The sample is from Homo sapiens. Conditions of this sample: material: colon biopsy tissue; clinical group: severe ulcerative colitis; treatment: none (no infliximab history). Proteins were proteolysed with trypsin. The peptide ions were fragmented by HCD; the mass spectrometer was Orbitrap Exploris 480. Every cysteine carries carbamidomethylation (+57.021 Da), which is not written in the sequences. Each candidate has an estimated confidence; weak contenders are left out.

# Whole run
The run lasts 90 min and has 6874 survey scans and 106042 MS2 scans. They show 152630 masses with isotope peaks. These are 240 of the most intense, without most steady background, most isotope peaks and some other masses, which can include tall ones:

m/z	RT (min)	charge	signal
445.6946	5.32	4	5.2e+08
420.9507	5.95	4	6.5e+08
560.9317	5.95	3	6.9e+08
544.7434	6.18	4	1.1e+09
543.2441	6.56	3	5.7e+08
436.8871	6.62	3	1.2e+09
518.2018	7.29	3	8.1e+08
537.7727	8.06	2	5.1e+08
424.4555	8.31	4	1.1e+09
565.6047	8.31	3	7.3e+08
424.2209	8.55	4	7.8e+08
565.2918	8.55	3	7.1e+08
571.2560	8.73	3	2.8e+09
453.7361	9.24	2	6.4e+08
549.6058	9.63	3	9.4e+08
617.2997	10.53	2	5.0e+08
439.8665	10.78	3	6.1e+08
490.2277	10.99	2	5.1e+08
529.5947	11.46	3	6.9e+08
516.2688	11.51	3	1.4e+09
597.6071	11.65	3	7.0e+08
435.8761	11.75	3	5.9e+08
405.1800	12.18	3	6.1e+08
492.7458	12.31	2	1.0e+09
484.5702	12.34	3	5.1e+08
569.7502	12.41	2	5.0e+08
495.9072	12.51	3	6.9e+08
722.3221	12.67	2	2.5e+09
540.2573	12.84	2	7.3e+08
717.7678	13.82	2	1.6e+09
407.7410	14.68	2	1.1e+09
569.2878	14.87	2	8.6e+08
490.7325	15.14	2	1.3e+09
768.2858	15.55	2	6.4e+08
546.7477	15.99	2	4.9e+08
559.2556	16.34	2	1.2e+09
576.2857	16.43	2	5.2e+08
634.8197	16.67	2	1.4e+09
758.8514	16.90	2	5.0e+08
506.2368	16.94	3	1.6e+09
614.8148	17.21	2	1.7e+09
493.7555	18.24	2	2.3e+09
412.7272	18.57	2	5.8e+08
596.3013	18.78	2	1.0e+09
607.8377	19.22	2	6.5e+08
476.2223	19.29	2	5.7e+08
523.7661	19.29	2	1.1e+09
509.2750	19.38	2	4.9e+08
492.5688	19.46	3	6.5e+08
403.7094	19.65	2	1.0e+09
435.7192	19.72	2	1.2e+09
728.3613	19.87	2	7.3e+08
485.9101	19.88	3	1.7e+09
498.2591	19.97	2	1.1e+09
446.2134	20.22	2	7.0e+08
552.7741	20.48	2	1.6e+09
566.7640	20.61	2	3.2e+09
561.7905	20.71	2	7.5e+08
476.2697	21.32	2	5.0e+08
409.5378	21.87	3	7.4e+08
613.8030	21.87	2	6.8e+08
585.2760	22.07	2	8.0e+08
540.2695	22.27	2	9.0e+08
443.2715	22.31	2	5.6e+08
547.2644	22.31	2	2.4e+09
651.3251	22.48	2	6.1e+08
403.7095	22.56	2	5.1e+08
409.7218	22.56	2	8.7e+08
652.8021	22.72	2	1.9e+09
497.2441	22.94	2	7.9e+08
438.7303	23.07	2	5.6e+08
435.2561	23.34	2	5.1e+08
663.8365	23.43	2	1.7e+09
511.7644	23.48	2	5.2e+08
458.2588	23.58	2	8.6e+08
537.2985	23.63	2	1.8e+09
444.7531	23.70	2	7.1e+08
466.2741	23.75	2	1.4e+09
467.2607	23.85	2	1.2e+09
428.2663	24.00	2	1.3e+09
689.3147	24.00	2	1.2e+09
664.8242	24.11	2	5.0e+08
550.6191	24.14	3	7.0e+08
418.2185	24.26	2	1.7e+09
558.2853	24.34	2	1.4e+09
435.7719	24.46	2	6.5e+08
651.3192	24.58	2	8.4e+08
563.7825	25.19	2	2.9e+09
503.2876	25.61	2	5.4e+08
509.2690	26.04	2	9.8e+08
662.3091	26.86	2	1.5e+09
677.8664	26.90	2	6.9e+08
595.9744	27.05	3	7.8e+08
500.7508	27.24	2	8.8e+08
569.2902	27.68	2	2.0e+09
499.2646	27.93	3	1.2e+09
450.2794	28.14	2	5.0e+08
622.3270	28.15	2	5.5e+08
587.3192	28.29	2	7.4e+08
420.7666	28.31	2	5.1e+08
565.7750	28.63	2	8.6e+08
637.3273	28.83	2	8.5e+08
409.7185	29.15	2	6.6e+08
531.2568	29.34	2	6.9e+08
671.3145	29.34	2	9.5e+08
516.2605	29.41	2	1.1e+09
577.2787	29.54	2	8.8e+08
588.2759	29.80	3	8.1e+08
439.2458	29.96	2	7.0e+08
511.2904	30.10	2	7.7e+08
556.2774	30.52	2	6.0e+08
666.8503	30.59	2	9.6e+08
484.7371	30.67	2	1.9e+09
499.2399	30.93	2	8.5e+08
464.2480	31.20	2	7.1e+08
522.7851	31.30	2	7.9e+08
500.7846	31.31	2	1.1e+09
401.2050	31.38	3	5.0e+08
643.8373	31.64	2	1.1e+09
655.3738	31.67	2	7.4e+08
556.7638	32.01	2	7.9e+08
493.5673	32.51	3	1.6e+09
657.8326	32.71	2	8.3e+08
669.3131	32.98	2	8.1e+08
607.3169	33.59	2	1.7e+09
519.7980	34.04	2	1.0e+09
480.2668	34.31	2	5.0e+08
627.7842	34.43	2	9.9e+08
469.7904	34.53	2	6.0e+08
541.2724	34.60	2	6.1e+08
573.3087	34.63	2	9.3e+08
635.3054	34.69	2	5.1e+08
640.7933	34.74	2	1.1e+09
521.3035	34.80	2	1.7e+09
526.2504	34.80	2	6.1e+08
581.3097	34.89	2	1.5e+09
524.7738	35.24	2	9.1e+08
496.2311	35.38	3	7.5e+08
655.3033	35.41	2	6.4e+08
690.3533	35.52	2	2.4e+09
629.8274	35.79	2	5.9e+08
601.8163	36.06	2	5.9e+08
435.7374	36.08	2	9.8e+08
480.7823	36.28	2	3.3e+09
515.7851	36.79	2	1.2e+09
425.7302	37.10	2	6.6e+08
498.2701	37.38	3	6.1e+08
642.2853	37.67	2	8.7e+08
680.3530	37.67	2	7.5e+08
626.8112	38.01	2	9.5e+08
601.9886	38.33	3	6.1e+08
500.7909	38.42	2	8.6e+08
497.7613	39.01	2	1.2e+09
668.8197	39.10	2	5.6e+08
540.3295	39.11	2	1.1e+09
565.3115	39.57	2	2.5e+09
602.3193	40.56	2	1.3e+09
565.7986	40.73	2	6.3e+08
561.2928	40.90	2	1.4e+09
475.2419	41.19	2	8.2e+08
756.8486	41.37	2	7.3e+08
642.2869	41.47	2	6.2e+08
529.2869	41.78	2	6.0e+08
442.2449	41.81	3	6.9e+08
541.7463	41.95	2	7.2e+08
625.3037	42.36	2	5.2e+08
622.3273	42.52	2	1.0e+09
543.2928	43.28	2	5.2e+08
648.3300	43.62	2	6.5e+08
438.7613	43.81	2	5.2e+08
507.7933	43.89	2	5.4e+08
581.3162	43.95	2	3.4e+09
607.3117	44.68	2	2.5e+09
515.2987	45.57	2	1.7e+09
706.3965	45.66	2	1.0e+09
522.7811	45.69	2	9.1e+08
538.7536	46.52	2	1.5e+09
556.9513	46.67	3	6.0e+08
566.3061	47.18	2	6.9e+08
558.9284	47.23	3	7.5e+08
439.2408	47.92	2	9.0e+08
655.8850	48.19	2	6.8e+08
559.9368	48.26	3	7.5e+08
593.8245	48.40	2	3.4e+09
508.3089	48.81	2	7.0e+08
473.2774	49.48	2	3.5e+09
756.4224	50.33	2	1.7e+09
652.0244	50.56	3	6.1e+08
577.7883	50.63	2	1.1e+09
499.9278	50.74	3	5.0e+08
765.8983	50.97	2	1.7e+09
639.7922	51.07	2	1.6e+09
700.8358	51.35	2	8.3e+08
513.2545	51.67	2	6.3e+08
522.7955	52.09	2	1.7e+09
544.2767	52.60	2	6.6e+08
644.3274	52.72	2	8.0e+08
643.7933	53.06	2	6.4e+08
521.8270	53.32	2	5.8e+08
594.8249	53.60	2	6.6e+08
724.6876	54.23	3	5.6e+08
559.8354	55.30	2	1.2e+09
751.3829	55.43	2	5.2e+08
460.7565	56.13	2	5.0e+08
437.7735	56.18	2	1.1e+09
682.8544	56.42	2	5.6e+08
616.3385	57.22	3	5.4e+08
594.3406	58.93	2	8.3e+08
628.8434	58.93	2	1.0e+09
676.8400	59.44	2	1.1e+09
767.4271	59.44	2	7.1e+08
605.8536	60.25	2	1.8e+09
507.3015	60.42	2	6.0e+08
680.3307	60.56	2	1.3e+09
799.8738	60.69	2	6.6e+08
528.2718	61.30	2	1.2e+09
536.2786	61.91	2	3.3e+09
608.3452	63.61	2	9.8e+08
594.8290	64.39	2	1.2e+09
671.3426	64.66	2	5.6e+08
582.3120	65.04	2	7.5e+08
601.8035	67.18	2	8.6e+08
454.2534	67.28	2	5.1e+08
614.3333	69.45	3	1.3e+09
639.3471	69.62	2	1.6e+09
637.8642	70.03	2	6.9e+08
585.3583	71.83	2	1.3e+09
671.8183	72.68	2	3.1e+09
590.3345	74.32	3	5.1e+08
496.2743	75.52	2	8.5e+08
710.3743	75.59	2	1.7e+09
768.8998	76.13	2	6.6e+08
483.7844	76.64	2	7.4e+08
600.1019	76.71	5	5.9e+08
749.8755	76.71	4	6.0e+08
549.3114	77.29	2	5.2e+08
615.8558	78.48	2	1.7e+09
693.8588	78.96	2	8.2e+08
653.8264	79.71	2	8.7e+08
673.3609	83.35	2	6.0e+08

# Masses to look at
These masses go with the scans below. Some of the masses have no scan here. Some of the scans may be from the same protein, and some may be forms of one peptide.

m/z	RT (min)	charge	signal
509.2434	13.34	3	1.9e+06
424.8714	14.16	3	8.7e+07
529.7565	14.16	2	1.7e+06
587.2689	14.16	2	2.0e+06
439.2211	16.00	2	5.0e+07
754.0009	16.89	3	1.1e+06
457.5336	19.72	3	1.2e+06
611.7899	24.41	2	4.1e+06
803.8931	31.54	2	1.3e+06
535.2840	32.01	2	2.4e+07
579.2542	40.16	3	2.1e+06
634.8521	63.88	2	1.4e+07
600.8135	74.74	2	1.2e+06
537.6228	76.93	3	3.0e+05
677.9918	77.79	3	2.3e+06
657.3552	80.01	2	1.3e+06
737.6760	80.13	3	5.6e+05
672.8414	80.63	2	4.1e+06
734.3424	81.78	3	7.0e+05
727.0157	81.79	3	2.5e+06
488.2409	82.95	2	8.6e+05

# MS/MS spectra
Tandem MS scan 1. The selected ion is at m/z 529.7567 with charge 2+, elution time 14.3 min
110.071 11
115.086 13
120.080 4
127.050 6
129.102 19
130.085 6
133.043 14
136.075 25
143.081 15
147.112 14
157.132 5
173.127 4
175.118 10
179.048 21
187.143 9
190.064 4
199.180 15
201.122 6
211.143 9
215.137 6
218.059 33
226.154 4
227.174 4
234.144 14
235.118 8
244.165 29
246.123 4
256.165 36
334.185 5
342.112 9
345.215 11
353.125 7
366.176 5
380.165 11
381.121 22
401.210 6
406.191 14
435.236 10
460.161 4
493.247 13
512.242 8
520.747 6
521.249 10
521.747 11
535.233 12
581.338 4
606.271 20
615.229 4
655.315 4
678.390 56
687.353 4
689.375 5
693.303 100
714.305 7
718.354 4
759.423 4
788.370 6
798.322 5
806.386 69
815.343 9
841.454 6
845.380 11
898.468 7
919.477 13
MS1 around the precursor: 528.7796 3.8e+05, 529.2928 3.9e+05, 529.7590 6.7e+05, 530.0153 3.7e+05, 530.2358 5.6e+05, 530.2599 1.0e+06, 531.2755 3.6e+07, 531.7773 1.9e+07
Annotation:
imm H 110.07
y1-H2O 129.10
y1-NH3 130.09
a1 133.04
imm Y 136.08
y1 147.11
a2 190.06
b2 218.06
y2-H2O 226.15
y2 244.17
internal PHV 334.19
y3 345.22
a3 353.13
b3 381.12
internal PHVT 435.24
b4-H2O 460.16
parent-H2O 2+ 520.75
y5 581.34
b5 615.23
y6 678.39
b6 714.31
b7 815.34
y7 841.45
y8 898.47
Interpretation: CGYPHVTPK
Estimated probability: 99%
Other contenders: none found

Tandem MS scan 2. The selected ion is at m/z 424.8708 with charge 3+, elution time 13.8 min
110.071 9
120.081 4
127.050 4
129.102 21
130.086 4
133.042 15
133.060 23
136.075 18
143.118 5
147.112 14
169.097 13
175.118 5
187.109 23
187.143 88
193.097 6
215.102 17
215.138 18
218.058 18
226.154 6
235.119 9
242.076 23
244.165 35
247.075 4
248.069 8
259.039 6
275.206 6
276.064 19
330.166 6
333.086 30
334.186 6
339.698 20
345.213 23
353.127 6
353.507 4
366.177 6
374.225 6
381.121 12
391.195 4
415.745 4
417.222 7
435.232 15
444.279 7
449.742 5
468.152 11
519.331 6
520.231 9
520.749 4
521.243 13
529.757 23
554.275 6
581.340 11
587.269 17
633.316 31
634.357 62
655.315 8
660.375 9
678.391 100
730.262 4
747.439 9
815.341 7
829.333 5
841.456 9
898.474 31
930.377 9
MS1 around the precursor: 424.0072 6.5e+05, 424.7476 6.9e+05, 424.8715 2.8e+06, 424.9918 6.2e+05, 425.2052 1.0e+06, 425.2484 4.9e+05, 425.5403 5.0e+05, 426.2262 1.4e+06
Relative to scan 1, this peptide measures about 214.09 Da heavier. The two peak together, so the shorter may have broken off the longer in the ion source. Shared peaks include that scan's y1, y2, y3, y5, y6, y7 and y8. Shifted by that mass: scan 1's b5 to 829.33 (b7 here).
Annotation:
imm H 110.07
y1-H2O 129.10
y1-NH3 130.09
imm C(cam) 133.04
imm Y 136.08
y1 147.11
a2 187.11
b2 215.10
internal CG 218.06
y2-H2O 226.15
internal PH 235.12
y2 244.17
internal DC-CO 248.07
internal DC 276.06
internal DCG 333.09
internal PHV 334.19
y6 2+ 339.70
y3 345.21
y9 3+ 353.51
internal CGY 381.12
internal PHVT 435.23
y4 444.28
y8 2+ 449.74
y9-H2O 2+ 520.75
y9-NH3 2+ 521.24
y9 2+ 529.76
y5 581.34
y10 2+ 587.27
y6-H2O 660.38
y6 678.39
b7 829.33
y7 841.46
y8 898.47
Interpretation: VDCGYPHVTPK
Estimated probability: 99%
Other contenders: none found

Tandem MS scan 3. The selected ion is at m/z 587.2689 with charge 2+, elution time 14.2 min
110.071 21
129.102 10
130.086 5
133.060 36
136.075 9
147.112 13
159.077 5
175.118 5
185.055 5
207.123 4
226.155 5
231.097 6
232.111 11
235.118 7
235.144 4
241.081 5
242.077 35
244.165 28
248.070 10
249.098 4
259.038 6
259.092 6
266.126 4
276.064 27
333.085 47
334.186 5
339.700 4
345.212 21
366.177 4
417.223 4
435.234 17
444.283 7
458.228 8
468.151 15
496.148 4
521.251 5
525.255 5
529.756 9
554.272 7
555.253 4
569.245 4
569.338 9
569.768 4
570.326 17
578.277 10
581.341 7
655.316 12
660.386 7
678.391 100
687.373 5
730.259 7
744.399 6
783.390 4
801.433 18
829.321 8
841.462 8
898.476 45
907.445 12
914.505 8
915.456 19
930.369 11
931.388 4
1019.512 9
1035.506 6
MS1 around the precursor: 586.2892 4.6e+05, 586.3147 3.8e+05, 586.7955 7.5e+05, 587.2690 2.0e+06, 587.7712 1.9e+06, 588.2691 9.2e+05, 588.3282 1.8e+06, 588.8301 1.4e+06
Relative to scan 2, this peptide measures about 99.07 Da lighter. Shared peaks include scan 2's y3, y4, y5, y6, y6 2+, y7, y8 and y9 2+. Shifted by that mass: scan 2's b7 to 730.26 (b6 here).
Annotation:
imm H 110.07
y1-H2O 129.10
y1-NH3 130.09
imm Y 136.08
y1 147.11
internal PH-CO 207.12
y2-H2O 226.16
internal PH 235.12
y2 244.17
a2 248.07
b2 276.06
b3 333.09
internal PHV 334.19
y6 2+ 339.70
y3 345.21
internal PHVT 435.23
y4 444.28
a4 468.15
b4 496.15
y9 2+ 529.76
y5 581.34
y6-H2O 660.39
y6 678.39
b6 730.26
b7 829.32
y7 841.46
y8 898.48
b8 930.37
Interpretation: DCGYPHVTPK
Estimated probability: 99%
Other contenders: none found

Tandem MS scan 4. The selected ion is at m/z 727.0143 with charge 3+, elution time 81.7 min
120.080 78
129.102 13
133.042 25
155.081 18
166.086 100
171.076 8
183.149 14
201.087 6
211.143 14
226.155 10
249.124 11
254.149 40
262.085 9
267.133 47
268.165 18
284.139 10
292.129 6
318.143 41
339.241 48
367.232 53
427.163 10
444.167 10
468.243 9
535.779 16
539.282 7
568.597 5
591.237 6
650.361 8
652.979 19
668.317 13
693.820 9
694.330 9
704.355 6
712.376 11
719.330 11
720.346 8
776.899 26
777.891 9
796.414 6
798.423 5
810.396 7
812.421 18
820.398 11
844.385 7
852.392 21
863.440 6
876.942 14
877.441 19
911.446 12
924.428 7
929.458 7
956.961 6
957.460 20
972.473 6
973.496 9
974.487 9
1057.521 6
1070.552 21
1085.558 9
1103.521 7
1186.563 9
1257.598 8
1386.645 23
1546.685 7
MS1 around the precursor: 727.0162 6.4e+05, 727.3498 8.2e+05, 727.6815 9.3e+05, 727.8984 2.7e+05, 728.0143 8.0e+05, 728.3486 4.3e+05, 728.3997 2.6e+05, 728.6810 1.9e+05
Annotation:
imm F 120.08
imm C(cam) 133.04
internal PG 155.08
y1 166.09
a2 183.15
internal EA 201.09
b2 211.14
internal KP 226.16
y2-H2O 249.12
internal PGV 254.15
internal CT 262.09
y2 267.13
b3 268.17
internal PW 284.14
a4 339.24
b4 367.23
y3 427.16
internal PWC 444.17
internal PLQE 468.24
internal PLQEA 539.28
internal PWCF 591.24
b6 650.36
b12 2+ 712.38
internal PWCFK 719.33
b13 2+ 776.90
b7 810.40
b14 2+ 812.42
b15 2+ 876.94
b15 2+ isotope 877.44
b16 2+ 956.96
b8 957.46
b9 1085.56
Interpretation: IPGVPWCFKPLQEAECTF
Estimated probability: 99%
Other contenders: none found

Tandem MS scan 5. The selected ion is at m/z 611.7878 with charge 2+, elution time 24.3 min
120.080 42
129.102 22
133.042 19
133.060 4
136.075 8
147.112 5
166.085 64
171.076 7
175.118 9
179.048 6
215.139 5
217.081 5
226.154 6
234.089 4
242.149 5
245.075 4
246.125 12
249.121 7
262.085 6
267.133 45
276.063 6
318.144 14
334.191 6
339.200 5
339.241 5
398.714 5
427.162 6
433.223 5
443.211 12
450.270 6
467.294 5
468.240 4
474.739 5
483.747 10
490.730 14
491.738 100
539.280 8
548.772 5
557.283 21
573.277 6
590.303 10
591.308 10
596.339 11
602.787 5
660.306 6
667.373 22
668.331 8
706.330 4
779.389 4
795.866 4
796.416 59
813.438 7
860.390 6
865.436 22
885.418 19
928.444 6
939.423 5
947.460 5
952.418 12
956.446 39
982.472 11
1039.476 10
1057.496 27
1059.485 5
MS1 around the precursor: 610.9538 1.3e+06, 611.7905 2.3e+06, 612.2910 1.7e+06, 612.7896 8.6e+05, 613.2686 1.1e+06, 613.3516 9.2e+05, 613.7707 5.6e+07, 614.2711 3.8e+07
Against scan 4, this peptide measures about 956.46 Da lighter. Recurring here: that scan's y1, y2 and y3. Moved by the same mass, divided by the ion's charge: that scan's b14 2+ to 334.19 (b6 2+ here), b15 2+ to 398.71 (b7 2+ here).
Annotation:
imm F 120.08
imm C(cam) 133.04
y1 166.09
b2 226.15
internal CT-CO 234.09
internal LQ 242.15
y2-H2O 249.12
internal CT 262.09
y2 267.13
b6 2+ 334.19
internal PLQ 339.20
b3 339.24
b7 2+ 398.71
y3 427.16
b4-NH3 450.27
b4 467.29
internal PLQE 468.24
internal PLQEA 539.28
b5 596.34
parent-H2O 2+ 602.79
b6 667.37
b7-NH3 779.39
b7 796.42
a8 928.44
b8-NH3 939.42
b8 956.45
b9-H2O 1039.48
b9 1057.50
Interpretation: KPLQEAECTF
Estimated probability: 99%
Other contenders: none found

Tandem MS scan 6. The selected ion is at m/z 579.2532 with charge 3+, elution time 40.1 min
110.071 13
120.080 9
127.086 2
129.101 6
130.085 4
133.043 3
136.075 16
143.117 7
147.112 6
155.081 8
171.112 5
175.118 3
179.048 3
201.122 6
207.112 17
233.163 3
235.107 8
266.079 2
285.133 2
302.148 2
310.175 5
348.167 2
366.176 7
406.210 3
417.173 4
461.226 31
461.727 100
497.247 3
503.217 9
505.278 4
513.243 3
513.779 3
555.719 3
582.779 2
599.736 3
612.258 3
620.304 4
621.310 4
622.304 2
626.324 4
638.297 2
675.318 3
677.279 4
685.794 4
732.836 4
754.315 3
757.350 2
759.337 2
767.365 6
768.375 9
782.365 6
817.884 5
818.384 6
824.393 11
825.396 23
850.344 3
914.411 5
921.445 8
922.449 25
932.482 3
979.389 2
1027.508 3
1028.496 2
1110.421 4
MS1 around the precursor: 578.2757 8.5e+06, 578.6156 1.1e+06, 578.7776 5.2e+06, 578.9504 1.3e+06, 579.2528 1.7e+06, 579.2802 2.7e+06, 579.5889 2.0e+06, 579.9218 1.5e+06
Annotation:
imm H 110.07
imm F 120.08
y1-H2O 129.10
y1-NH3 130.09
imm C(cam) 133.04
imm Y 136.08
y1 147.11
a2 201.12
y2 310.18
b3-H2O 348.17
b3 366.18
y11 3+ 503.22
b4 513.24
y8 2+ 555.72
y9 2+ 612.26
b5 626.32
y10-NH3 2+ 677.28
y10 2+ 685.79
y11 2+ 754.32
y6 850.34
y7 979.39
y8 1110.42
Interpretation: DLHFLMECNHEYK
Estimated probability: 99%
Other contenders: none found

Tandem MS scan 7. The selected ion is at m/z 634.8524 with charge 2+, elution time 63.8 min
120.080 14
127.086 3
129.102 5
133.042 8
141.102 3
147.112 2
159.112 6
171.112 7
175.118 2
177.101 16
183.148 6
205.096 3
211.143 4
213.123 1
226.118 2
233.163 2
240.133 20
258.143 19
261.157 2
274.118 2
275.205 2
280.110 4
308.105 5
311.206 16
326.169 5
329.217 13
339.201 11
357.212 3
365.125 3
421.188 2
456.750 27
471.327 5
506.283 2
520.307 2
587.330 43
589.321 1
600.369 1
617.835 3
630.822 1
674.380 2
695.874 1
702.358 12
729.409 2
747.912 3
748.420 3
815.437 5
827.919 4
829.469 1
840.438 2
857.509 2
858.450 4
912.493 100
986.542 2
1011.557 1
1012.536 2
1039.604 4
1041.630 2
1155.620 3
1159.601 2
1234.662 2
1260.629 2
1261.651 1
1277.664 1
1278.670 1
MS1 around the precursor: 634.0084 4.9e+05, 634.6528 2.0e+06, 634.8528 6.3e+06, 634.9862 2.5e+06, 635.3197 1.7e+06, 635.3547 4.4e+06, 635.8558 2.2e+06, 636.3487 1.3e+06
Annotation:
b2 171.11
y1 175.12
internal PL-CO 183.15
internal PL 211.14
b3-H2O 240.13
b3 258.14
internal PLD 326.17
a4 329.22
b4-H2O 339.20
b4 357.21
y8 2+ 456.75
y9 2+ 506.28
y5 587.33
y6 702.36
y7 815.44
y8 912.49
y9 1011.56
y11 1155.62
Interpretation: LGSVPLDPALMR
Estimated probability: 99%
Other contenders: none found

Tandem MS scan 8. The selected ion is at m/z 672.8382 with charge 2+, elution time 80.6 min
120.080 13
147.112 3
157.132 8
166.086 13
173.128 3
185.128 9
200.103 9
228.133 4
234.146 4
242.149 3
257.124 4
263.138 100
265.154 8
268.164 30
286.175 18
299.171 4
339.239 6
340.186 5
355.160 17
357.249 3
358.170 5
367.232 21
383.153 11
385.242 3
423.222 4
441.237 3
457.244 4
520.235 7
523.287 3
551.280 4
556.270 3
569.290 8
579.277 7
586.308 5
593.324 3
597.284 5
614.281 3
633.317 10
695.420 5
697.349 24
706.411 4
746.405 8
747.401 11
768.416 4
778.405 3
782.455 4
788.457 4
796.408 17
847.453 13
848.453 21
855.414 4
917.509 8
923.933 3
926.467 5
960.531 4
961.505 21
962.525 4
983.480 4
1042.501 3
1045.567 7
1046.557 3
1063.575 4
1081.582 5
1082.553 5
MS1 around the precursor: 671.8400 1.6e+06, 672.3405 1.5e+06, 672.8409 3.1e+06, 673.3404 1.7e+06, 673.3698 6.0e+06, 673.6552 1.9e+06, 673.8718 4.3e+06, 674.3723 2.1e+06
Annotation:
imm F 120.08
y1 166.09
internal AGV 228.13
internal LAG 242.15
y2 263.14
b7 614.28
b9 855.41
b10 926.47
b11 983.48
b12 1082.55
Interpretation: GGGEELAQLAGVPF
Estimated probability: 70%
Other contenders: none found

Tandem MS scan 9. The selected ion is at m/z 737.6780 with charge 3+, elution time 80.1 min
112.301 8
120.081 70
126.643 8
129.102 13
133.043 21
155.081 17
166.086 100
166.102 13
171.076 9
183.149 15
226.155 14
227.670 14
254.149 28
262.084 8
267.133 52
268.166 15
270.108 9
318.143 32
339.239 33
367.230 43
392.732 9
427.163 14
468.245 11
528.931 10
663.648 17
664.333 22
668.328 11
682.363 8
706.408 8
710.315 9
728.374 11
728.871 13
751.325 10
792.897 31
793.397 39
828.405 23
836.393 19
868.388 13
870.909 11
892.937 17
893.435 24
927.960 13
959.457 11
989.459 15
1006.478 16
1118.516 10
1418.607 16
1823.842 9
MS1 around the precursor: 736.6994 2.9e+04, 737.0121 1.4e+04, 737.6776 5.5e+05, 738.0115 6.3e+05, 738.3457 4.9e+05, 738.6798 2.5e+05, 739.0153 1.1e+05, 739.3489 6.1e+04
Against scan 4, the neutral mass is about 31.99 Da heavier. Recurring here: that scan's b3, b4, y1, y2 and y3. Moved by the same mass, divided by the ion's charge: that scan's b6 to 682.36, b8 to 989.46, b12 2+ to 728.37, b13 2+ to 792.90, b14 2+ to 828.41.
Annotation:
imm F 120.08
imm C(cam) 133.04
internal PG 155.08
y1 166.09
a2 183.15
internal KP 226.16
internal PGV 254.15
internal CT 262.08
y2 267.13
b3 268.17
a4 339.24
b4 367.23
y3 427.16
internal PLQE 468.25
internal PLQEAE 668.33
b6 682.36
b12 2+ 728.37
b12 2+ isotope 728.87
internal PW[Dioxidation]CFK 751.33
b13 2+ 792.90
b13 2+ isotope 793.40
b14 2+ 828.41
b15 2+ 892.94
b15 2+ isotope 893.44
b8 989.46
Interpretation: IPGVPW[Dioxidation]CFKPLQEAECTF
Estimated probability: 85%
Other contenders: none found

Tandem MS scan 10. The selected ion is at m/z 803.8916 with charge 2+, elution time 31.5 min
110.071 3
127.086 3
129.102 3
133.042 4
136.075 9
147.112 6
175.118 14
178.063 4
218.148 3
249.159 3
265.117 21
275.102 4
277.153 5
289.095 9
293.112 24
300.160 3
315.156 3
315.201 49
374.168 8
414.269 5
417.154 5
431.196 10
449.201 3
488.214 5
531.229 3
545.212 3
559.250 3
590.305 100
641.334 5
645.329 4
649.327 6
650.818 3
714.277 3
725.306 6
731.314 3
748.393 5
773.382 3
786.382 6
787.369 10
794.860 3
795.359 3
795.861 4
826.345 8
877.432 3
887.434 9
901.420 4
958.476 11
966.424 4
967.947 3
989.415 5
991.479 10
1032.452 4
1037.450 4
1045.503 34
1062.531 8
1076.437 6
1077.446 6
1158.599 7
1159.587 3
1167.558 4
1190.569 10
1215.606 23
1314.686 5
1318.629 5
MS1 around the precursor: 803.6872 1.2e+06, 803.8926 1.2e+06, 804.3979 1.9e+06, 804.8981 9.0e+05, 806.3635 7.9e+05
Annotation:
y1-H2O 129.10
imm C(cam) 133.04
imm Y 136.08
y1 147.11
y2 218.15
a2 265.12
b2-H2O 275.10
internal QC 289.10
b2 293.11
y3 315.20
b3-H2O 374.17
y4 414.27
b4 449.20
y6 645.33
y8 887.43
y9 958.48
y10 1045.50
y12 1215.61
y13 1314.69
Interpretation: EYVGLSANQCAVPAK
Estimated probability: 99%
Other contenders: none found

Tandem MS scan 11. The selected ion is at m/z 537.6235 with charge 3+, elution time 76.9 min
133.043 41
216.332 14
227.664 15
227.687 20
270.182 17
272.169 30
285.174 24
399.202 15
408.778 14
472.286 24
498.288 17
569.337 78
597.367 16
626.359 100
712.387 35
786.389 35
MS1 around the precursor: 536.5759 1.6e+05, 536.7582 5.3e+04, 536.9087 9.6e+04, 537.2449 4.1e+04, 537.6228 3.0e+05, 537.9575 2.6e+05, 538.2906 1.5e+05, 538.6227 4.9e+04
Annotation:
imm C(cam) 133.04
b3 270.18
y2 272.17
y5 2+ 285.17
y4 472.29
b5 498.29
y5 569.34
b6 597.37
y6 626.36
b7 712.39
y7 786.39
Interpretation: VGILDVDLCGPSIPR
Estimated probability: 99%
Other contenders: none found

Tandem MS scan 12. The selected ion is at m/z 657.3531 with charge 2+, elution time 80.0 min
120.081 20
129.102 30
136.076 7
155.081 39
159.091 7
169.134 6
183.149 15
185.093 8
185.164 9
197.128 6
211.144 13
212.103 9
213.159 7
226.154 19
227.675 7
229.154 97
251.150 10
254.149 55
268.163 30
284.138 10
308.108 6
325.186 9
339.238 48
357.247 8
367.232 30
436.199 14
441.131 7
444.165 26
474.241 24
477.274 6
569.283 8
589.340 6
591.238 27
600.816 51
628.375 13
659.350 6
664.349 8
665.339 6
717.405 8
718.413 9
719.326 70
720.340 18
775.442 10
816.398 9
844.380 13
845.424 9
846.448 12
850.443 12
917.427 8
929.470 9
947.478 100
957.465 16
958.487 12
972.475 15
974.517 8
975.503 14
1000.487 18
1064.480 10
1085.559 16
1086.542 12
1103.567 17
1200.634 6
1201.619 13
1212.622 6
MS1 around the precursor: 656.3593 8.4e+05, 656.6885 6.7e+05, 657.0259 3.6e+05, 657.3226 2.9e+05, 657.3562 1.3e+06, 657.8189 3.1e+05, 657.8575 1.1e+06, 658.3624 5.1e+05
Compared with scan 4, this peptide measures about 865.33 Da lighter. The peaks in common include that scan's b2, b3, b4, b8 and b9.
Annotation:
imm F 120.08
internal PG 155.08
imm W 159.09
internal VP-CO 169.13
a2 183.15
internal VP 197.13
b2 211.14
internal KP 226.15
y2 229.15
internal PGV 254.15
b3 268.16
internal PW 284.14
internal CF 308.11
y3-H2O 339.24
y3 357.25
b4 367.23
internal CFK 436.20
y7 2+ 474.24
internal PWCF 591.24
y10 2+ 600.82
y5 664.35
a8 929.47
y7 947.48
b8 957.47
b9 1085.56
y9-NH3 1086.54
y9 1103.57
y10 1200.63
Interpretation: IPGVPWCFKPL
Estimated probability: 99%
Other contenders: none found

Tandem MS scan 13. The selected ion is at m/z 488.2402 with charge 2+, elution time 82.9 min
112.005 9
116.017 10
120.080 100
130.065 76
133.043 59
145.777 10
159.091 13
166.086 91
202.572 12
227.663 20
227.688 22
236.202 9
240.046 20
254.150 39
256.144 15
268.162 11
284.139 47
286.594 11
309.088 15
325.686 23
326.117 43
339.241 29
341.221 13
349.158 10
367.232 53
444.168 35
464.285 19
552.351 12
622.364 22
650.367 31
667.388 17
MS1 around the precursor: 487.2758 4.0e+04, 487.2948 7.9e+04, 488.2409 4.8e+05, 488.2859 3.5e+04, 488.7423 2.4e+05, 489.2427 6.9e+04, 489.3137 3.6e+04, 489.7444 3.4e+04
Against scan 12, this peptide measures about 338.23 Da lighter. Recurring here: scan 12's b3 and b4. Shifted by that mass: scan 12's y5 to 326.12 (y2 here).
Annotation:
imm F 120.08
imm C(cam) 133.04
imm W 159.09
y1 166.09
internal PGV 254.15
internal PW-CO 256.14
b3 268.16
internal PW 284.14
y2 326.12
b4 367.23
internal PWC 444.17
b5 464.29
b6 650.37
Interpretation: IPGVPWCF
Estimated probability: 98%
Other contenders: none found

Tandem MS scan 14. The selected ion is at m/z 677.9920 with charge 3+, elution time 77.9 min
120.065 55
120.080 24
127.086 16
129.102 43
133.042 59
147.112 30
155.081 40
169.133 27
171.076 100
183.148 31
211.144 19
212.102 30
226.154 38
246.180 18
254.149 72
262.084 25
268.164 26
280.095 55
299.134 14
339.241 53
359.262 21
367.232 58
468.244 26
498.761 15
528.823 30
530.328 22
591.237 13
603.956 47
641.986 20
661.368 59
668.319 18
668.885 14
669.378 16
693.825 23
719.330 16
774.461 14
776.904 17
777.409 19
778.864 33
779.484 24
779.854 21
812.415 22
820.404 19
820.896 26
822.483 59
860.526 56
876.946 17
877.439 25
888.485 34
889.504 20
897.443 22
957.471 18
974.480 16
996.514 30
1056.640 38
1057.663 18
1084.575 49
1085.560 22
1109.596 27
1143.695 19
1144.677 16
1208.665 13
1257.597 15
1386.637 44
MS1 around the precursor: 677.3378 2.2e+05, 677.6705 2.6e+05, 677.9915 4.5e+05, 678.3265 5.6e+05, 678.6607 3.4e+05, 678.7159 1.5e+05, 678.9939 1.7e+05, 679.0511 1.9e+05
Compared with scan 4, the neutral mass is about 147.07 Da lighter. Recurring here: that scan's b2, b3, b4, b8, b9, b13 2+, b14 2+ and b15 2+. Moved by the same mass: scan 4's y2 to 120.07 (y1 here), y3 to 280.10 (y2 here).
Annotation:
y1 120.07
imm F 120.08
imm C(cam) 133.04
a2 183.15
b2 211.14
internal PGV 254.15
y2-H2O 262.08
b3 268.16
y2 280.10
a4 339.24
b4 367.23
internal PLQE 468.24
internal PWCF 591.24
internal PLQEAE 668.32
internal PWCFK 719.33
b13 2+ 776.90
b13 2+ isotope 777.41
b14 2+ 812.42
b15 2+ 876.95
b8 957.47
b9 1085.56
Interpretation: IPGVPWCFKPLQEAECT
Estimated probability: 99%
Other contenders: none found

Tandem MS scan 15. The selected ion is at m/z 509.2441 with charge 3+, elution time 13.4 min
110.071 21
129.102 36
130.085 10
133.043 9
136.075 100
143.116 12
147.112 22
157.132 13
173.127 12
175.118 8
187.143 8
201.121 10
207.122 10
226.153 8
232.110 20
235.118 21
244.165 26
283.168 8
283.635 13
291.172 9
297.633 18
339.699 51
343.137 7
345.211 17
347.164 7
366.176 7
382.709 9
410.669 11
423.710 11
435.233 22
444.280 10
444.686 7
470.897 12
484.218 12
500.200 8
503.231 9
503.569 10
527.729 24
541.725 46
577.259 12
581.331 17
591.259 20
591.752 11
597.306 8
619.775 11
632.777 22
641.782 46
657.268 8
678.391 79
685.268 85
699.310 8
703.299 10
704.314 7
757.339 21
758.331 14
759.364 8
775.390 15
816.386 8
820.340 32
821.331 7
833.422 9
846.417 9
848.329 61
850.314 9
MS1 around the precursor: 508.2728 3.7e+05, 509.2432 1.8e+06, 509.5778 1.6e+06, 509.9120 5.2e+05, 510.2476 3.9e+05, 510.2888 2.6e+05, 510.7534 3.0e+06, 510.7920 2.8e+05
Annotation:
imm H 110.07
y1-H2O 129.10
y1-NH3 130.09
imm C(cam) 133.04
imm Y 136.08
y1 147.11
internal VT-CO 173.13
internal VT 201.12
internal PH-CO 207.12
y2-H2O 226.15
internal PH 235.12
y2 244.17
y5 2+ 291.17
y6 2+ 339.70
b6 2+ 343.14
y3 345.21
internal PHVT 435.23
y4 444.28
parent-NH3 3+ 503.57
b9 2+ 541.73
y5 581.33
b10 2+ 591.26
b11-H2O 2+ 632.78
b11 2+ 641.78
y6 678.39
b6 685.27
a7 820.34
b7 848.33
Interpretation: D[Dehydrated]RVDCGYPHVTPK
Estimated probability: 45%
Other contenders: DRVD[Dehydrated]CGYPHVTPK (45%)

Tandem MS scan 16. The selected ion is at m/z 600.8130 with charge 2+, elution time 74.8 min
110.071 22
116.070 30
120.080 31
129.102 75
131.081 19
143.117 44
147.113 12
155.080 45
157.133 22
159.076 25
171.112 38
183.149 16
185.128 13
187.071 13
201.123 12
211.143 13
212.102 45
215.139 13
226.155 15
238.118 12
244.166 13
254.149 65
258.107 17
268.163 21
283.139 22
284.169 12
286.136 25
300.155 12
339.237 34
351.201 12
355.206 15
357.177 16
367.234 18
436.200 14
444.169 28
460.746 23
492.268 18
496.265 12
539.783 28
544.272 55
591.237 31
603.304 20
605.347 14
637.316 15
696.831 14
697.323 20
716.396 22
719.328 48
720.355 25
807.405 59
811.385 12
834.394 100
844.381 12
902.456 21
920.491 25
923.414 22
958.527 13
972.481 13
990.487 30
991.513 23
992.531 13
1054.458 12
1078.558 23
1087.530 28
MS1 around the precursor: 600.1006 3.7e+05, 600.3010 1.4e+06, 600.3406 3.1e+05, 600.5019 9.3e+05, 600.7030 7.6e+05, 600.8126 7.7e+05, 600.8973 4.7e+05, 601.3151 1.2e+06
Relative to scan 12, this peptide measures about 113.08 Da lighter. Shared peaks include that scan's b2, b3 and b4. Moved by the same mass: that scan's y2 to 116.07 (y1 here), y3 to 244.17 (y2 here), y7 to 834.39 (y6 here), y9 to 990.49 (y8 here), y10 to 1087.53 (y9 here).
Annotation:
y1 116.07
imm F 120.08
a2 183.15
b2 211.14
y2-H2O 226.16
y2 244.17
internal PGV 254.15
b3 268.16
a4 339.24
internal PGVP 351.20
b4 367.23
internal CFK 436.20
internal PWC 444.17
y9 2+ 544.27
internal PWCF 591.24
internal PWCFK 719.33
y6 834.39
y8 990.49
y9 1087.53
Interpretation: IPGVPWCFKP
Estimated probability: 99%
Other contenders: none found

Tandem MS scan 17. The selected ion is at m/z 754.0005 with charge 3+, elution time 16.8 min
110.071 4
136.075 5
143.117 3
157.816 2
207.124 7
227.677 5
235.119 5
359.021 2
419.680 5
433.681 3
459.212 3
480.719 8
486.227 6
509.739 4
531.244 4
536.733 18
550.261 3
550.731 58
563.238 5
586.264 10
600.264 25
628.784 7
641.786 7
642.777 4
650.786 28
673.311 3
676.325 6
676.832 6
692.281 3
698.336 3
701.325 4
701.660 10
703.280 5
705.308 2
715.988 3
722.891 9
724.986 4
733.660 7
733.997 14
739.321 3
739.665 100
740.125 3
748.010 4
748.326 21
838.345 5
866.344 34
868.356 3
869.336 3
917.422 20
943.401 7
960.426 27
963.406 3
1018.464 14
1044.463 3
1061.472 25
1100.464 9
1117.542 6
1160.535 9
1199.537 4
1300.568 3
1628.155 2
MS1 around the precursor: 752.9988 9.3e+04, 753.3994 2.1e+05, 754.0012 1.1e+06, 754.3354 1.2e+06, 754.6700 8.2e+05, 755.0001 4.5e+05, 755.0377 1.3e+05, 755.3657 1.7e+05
Annotation:
imm H 110.07
imm Y 136.08
internal PH-CO 207.12
internal PH 235.12
b7 2+ 433.68
y7 2+ 480.72
b4 486.23
y8 2+ 531.24
b9 2+ 550.73
y4 563.24
b10 2+ 600.26
b11-H2O 2+ 641.79
b11 2+ 650.79
y5 692.28
b6 703.28
parent-H2O 3+ 748.01
parent-NH3 3+ 748.33
a7 838.35
b7 866.34
y7-NH3 943.40
y7 960.43
b8 963.41
y8-NH3 1044.46
y8 1061.47
b9 1100.46
y9 1160.54
b10 1199.54
b11 1300.57
Interpretation: DRVDCGYPHVTPK[Carbamyl]ECNNR
Estimated probability: 90%
Other contenders: none found

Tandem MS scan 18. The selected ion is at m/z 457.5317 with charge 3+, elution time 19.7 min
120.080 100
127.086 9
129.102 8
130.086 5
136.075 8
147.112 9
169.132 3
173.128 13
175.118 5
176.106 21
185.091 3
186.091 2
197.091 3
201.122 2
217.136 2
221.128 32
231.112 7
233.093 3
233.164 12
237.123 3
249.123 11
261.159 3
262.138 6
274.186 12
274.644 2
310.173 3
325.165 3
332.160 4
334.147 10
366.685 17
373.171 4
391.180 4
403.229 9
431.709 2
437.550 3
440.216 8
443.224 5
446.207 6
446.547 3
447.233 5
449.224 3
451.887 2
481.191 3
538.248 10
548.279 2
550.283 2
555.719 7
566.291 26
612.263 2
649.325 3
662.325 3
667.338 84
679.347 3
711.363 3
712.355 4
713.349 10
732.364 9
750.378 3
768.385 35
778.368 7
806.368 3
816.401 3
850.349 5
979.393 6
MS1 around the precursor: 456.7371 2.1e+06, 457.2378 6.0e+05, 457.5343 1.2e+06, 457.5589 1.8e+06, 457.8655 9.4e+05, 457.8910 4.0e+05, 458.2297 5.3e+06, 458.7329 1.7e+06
Compared with scan 6, this peptide measures about 365.16 Da lighter. Shared peaks include that scan's y1, y2, y6, y7, y8 2+ and y9 2+. Shifted by that mass: that scan's b5 to 261.16 (b2 here).
Annotation:
imm F 120.08
y1-H2O 129.10
y1-NH3 130.09
imm Y 136.08
y1 147.11
a2 233.16
b2 261.16
y2 310.17
y7-H2O 2+ 481.19
y8 2+ 555.72
y9 2+ 612.26
y6 850.35
y7 979.39
Interpretation: FLMECNHEYK
Estimated probability: 90%
Other contenders: none found

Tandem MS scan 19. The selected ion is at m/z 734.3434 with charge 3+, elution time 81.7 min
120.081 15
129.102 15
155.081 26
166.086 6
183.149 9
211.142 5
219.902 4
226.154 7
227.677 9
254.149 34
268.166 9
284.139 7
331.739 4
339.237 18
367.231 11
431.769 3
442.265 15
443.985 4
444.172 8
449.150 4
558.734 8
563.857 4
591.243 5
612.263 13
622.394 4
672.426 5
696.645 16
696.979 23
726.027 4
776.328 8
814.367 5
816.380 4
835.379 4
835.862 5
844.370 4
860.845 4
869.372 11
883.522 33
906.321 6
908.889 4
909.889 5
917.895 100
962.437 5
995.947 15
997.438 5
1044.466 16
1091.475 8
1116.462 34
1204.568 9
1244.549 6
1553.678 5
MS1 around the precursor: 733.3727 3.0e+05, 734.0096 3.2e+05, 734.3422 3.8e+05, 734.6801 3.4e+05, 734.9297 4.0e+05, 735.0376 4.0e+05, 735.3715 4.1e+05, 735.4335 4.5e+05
Against scan 4, this peptide measures about 21.99 Da heavier. The peaks in common include that scan's b2, b3, b4 and y1.
Annotation:
imm F 120.08
internal PG 155.08
y1 166.09
a2 183.15
b2 211.14
internal KP 226.15
internal PGV 254.15
b3 268.17
internal PW 284.14
a4 339.24
b4 367.23
internal PWC 444.17
y17 3+ 696.65
y17 3+ isotope 696.98
y12 2+ 776.33
internal PWCFKP 816.38
y13-NH3 2+ 860.85
y13 2+ 869.37
y7 906.32
y14-H2O 2+ 908.89
y14 2+ 917.90
y16 2+ 995.95
y17 2+ 1044.47
y9 1116.46
y10 1244.55
Interpretation: IPGVPWCFKPLQEAECTF and a sodium ion in place of a proton (+21.982 Da), position not fixed by the fragments
Estimated probability: 90%
Other contenders: none found

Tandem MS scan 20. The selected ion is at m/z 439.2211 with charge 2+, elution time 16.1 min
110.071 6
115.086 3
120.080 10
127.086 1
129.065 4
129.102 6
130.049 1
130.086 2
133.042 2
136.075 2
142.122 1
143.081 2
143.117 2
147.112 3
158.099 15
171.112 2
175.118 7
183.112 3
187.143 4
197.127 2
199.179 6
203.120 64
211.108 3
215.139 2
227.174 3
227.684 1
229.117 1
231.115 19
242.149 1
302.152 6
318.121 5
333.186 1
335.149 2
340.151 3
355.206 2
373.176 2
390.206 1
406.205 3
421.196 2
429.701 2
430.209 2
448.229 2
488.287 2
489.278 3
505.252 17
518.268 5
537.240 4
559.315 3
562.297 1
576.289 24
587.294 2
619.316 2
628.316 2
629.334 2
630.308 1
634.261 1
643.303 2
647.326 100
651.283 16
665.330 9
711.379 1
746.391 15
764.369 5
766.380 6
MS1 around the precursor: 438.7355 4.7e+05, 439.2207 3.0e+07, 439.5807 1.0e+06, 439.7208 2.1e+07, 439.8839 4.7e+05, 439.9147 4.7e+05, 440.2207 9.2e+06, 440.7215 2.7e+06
Annotation:
internal AA-CO 115.09
internal AG 129.07
imm C(cam) 133.04
internal AA 143.08
internal VA-CO 143.12
internal VA 171.11
y1 175.12
a2 203.12
b2 231.12
internal VAA 242.15
b3 302.15
y2-NH3 318.12
y2 335.15
b5 430.21
y3 448.23
y4 505.25
y5 576.29
y6-NH3 630.31
y6 647.33
y7 746.39
Interpretation: MVAAGICR
Estimated probability: 99%
Other contenders: none found

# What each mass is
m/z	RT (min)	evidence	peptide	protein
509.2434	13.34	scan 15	D[Dehydrated]RVDCGYPHVTPK (site uncertain)	TFF3
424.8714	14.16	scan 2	VDCGYPHVTPK	TFF3
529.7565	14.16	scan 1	CGYPHVTPK	TFF3
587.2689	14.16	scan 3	DCGYPHVTPK	TFF3
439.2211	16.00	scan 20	MVAAGICR	ADH1C
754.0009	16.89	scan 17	DRVDCGYPHVTPK[Carbamyl]ECNNR	TFF3
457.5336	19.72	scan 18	FLMECNHEYK	SNX9
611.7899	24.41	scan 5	KPLQEAECTF	TFF3
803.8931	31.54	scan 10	EYVGLSANQCAVPAK	TFF3
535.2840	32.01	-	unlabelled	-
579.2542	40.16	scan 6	DLHFLMECNHEYK	SNX9
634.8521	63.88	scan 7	LGSVPLDPALMR	NUBP2
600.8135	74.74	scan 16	IPGVPWCFKP	TFF3
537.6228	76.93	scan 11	VGILDVDLCGPSIPR	NUBP2
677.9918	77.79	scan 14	IPGVPWCFKPLQEAECT	TFF3
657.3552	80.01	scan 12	IPGVPWCFKPL	TFF3
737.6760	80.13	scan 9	IPGVPW[Dioxidation]CFKPLQEAECTF	TFF3
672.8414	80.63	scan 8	GGGEELAQLAGVPF (uncertain)	NUBP2, if the peptide is right
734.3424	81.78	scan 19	IPGVPWCFKPLQEAECTF, carrying a sodium ion in place of a proton (+21.982 Da) at an undetermined site	TFF3
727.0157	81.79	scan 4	IPGVPWCFKPLQEAECTF	TFF3
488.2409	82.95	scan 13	IPGVPWCF	TFF3

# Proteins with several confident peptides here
- Scans 1, 2, 3, 4, 5, 9, 10, 12, 13, 14, 15, 16, 17 and 19: 12 peptides of Trefoil factor 3 (TFF3, Q07654). These scans cover residues 23-55 and 63-80 of its 80 residues.
- Scans 6 and 18: 2 peptides of Sorting nexin-9 (SNX9, Q9Y5X1). These scans cover residues 485-497 of its 595 residues.
- Scans 7 and 11: 2 peptides of Cytosolic Fe-S cluster assembly factor NUBP2 (NUBP2, Q9Y5Y2). These scans cover residues 46-60 and 223-234 of its 271 residues. Scan 8 may belong here too.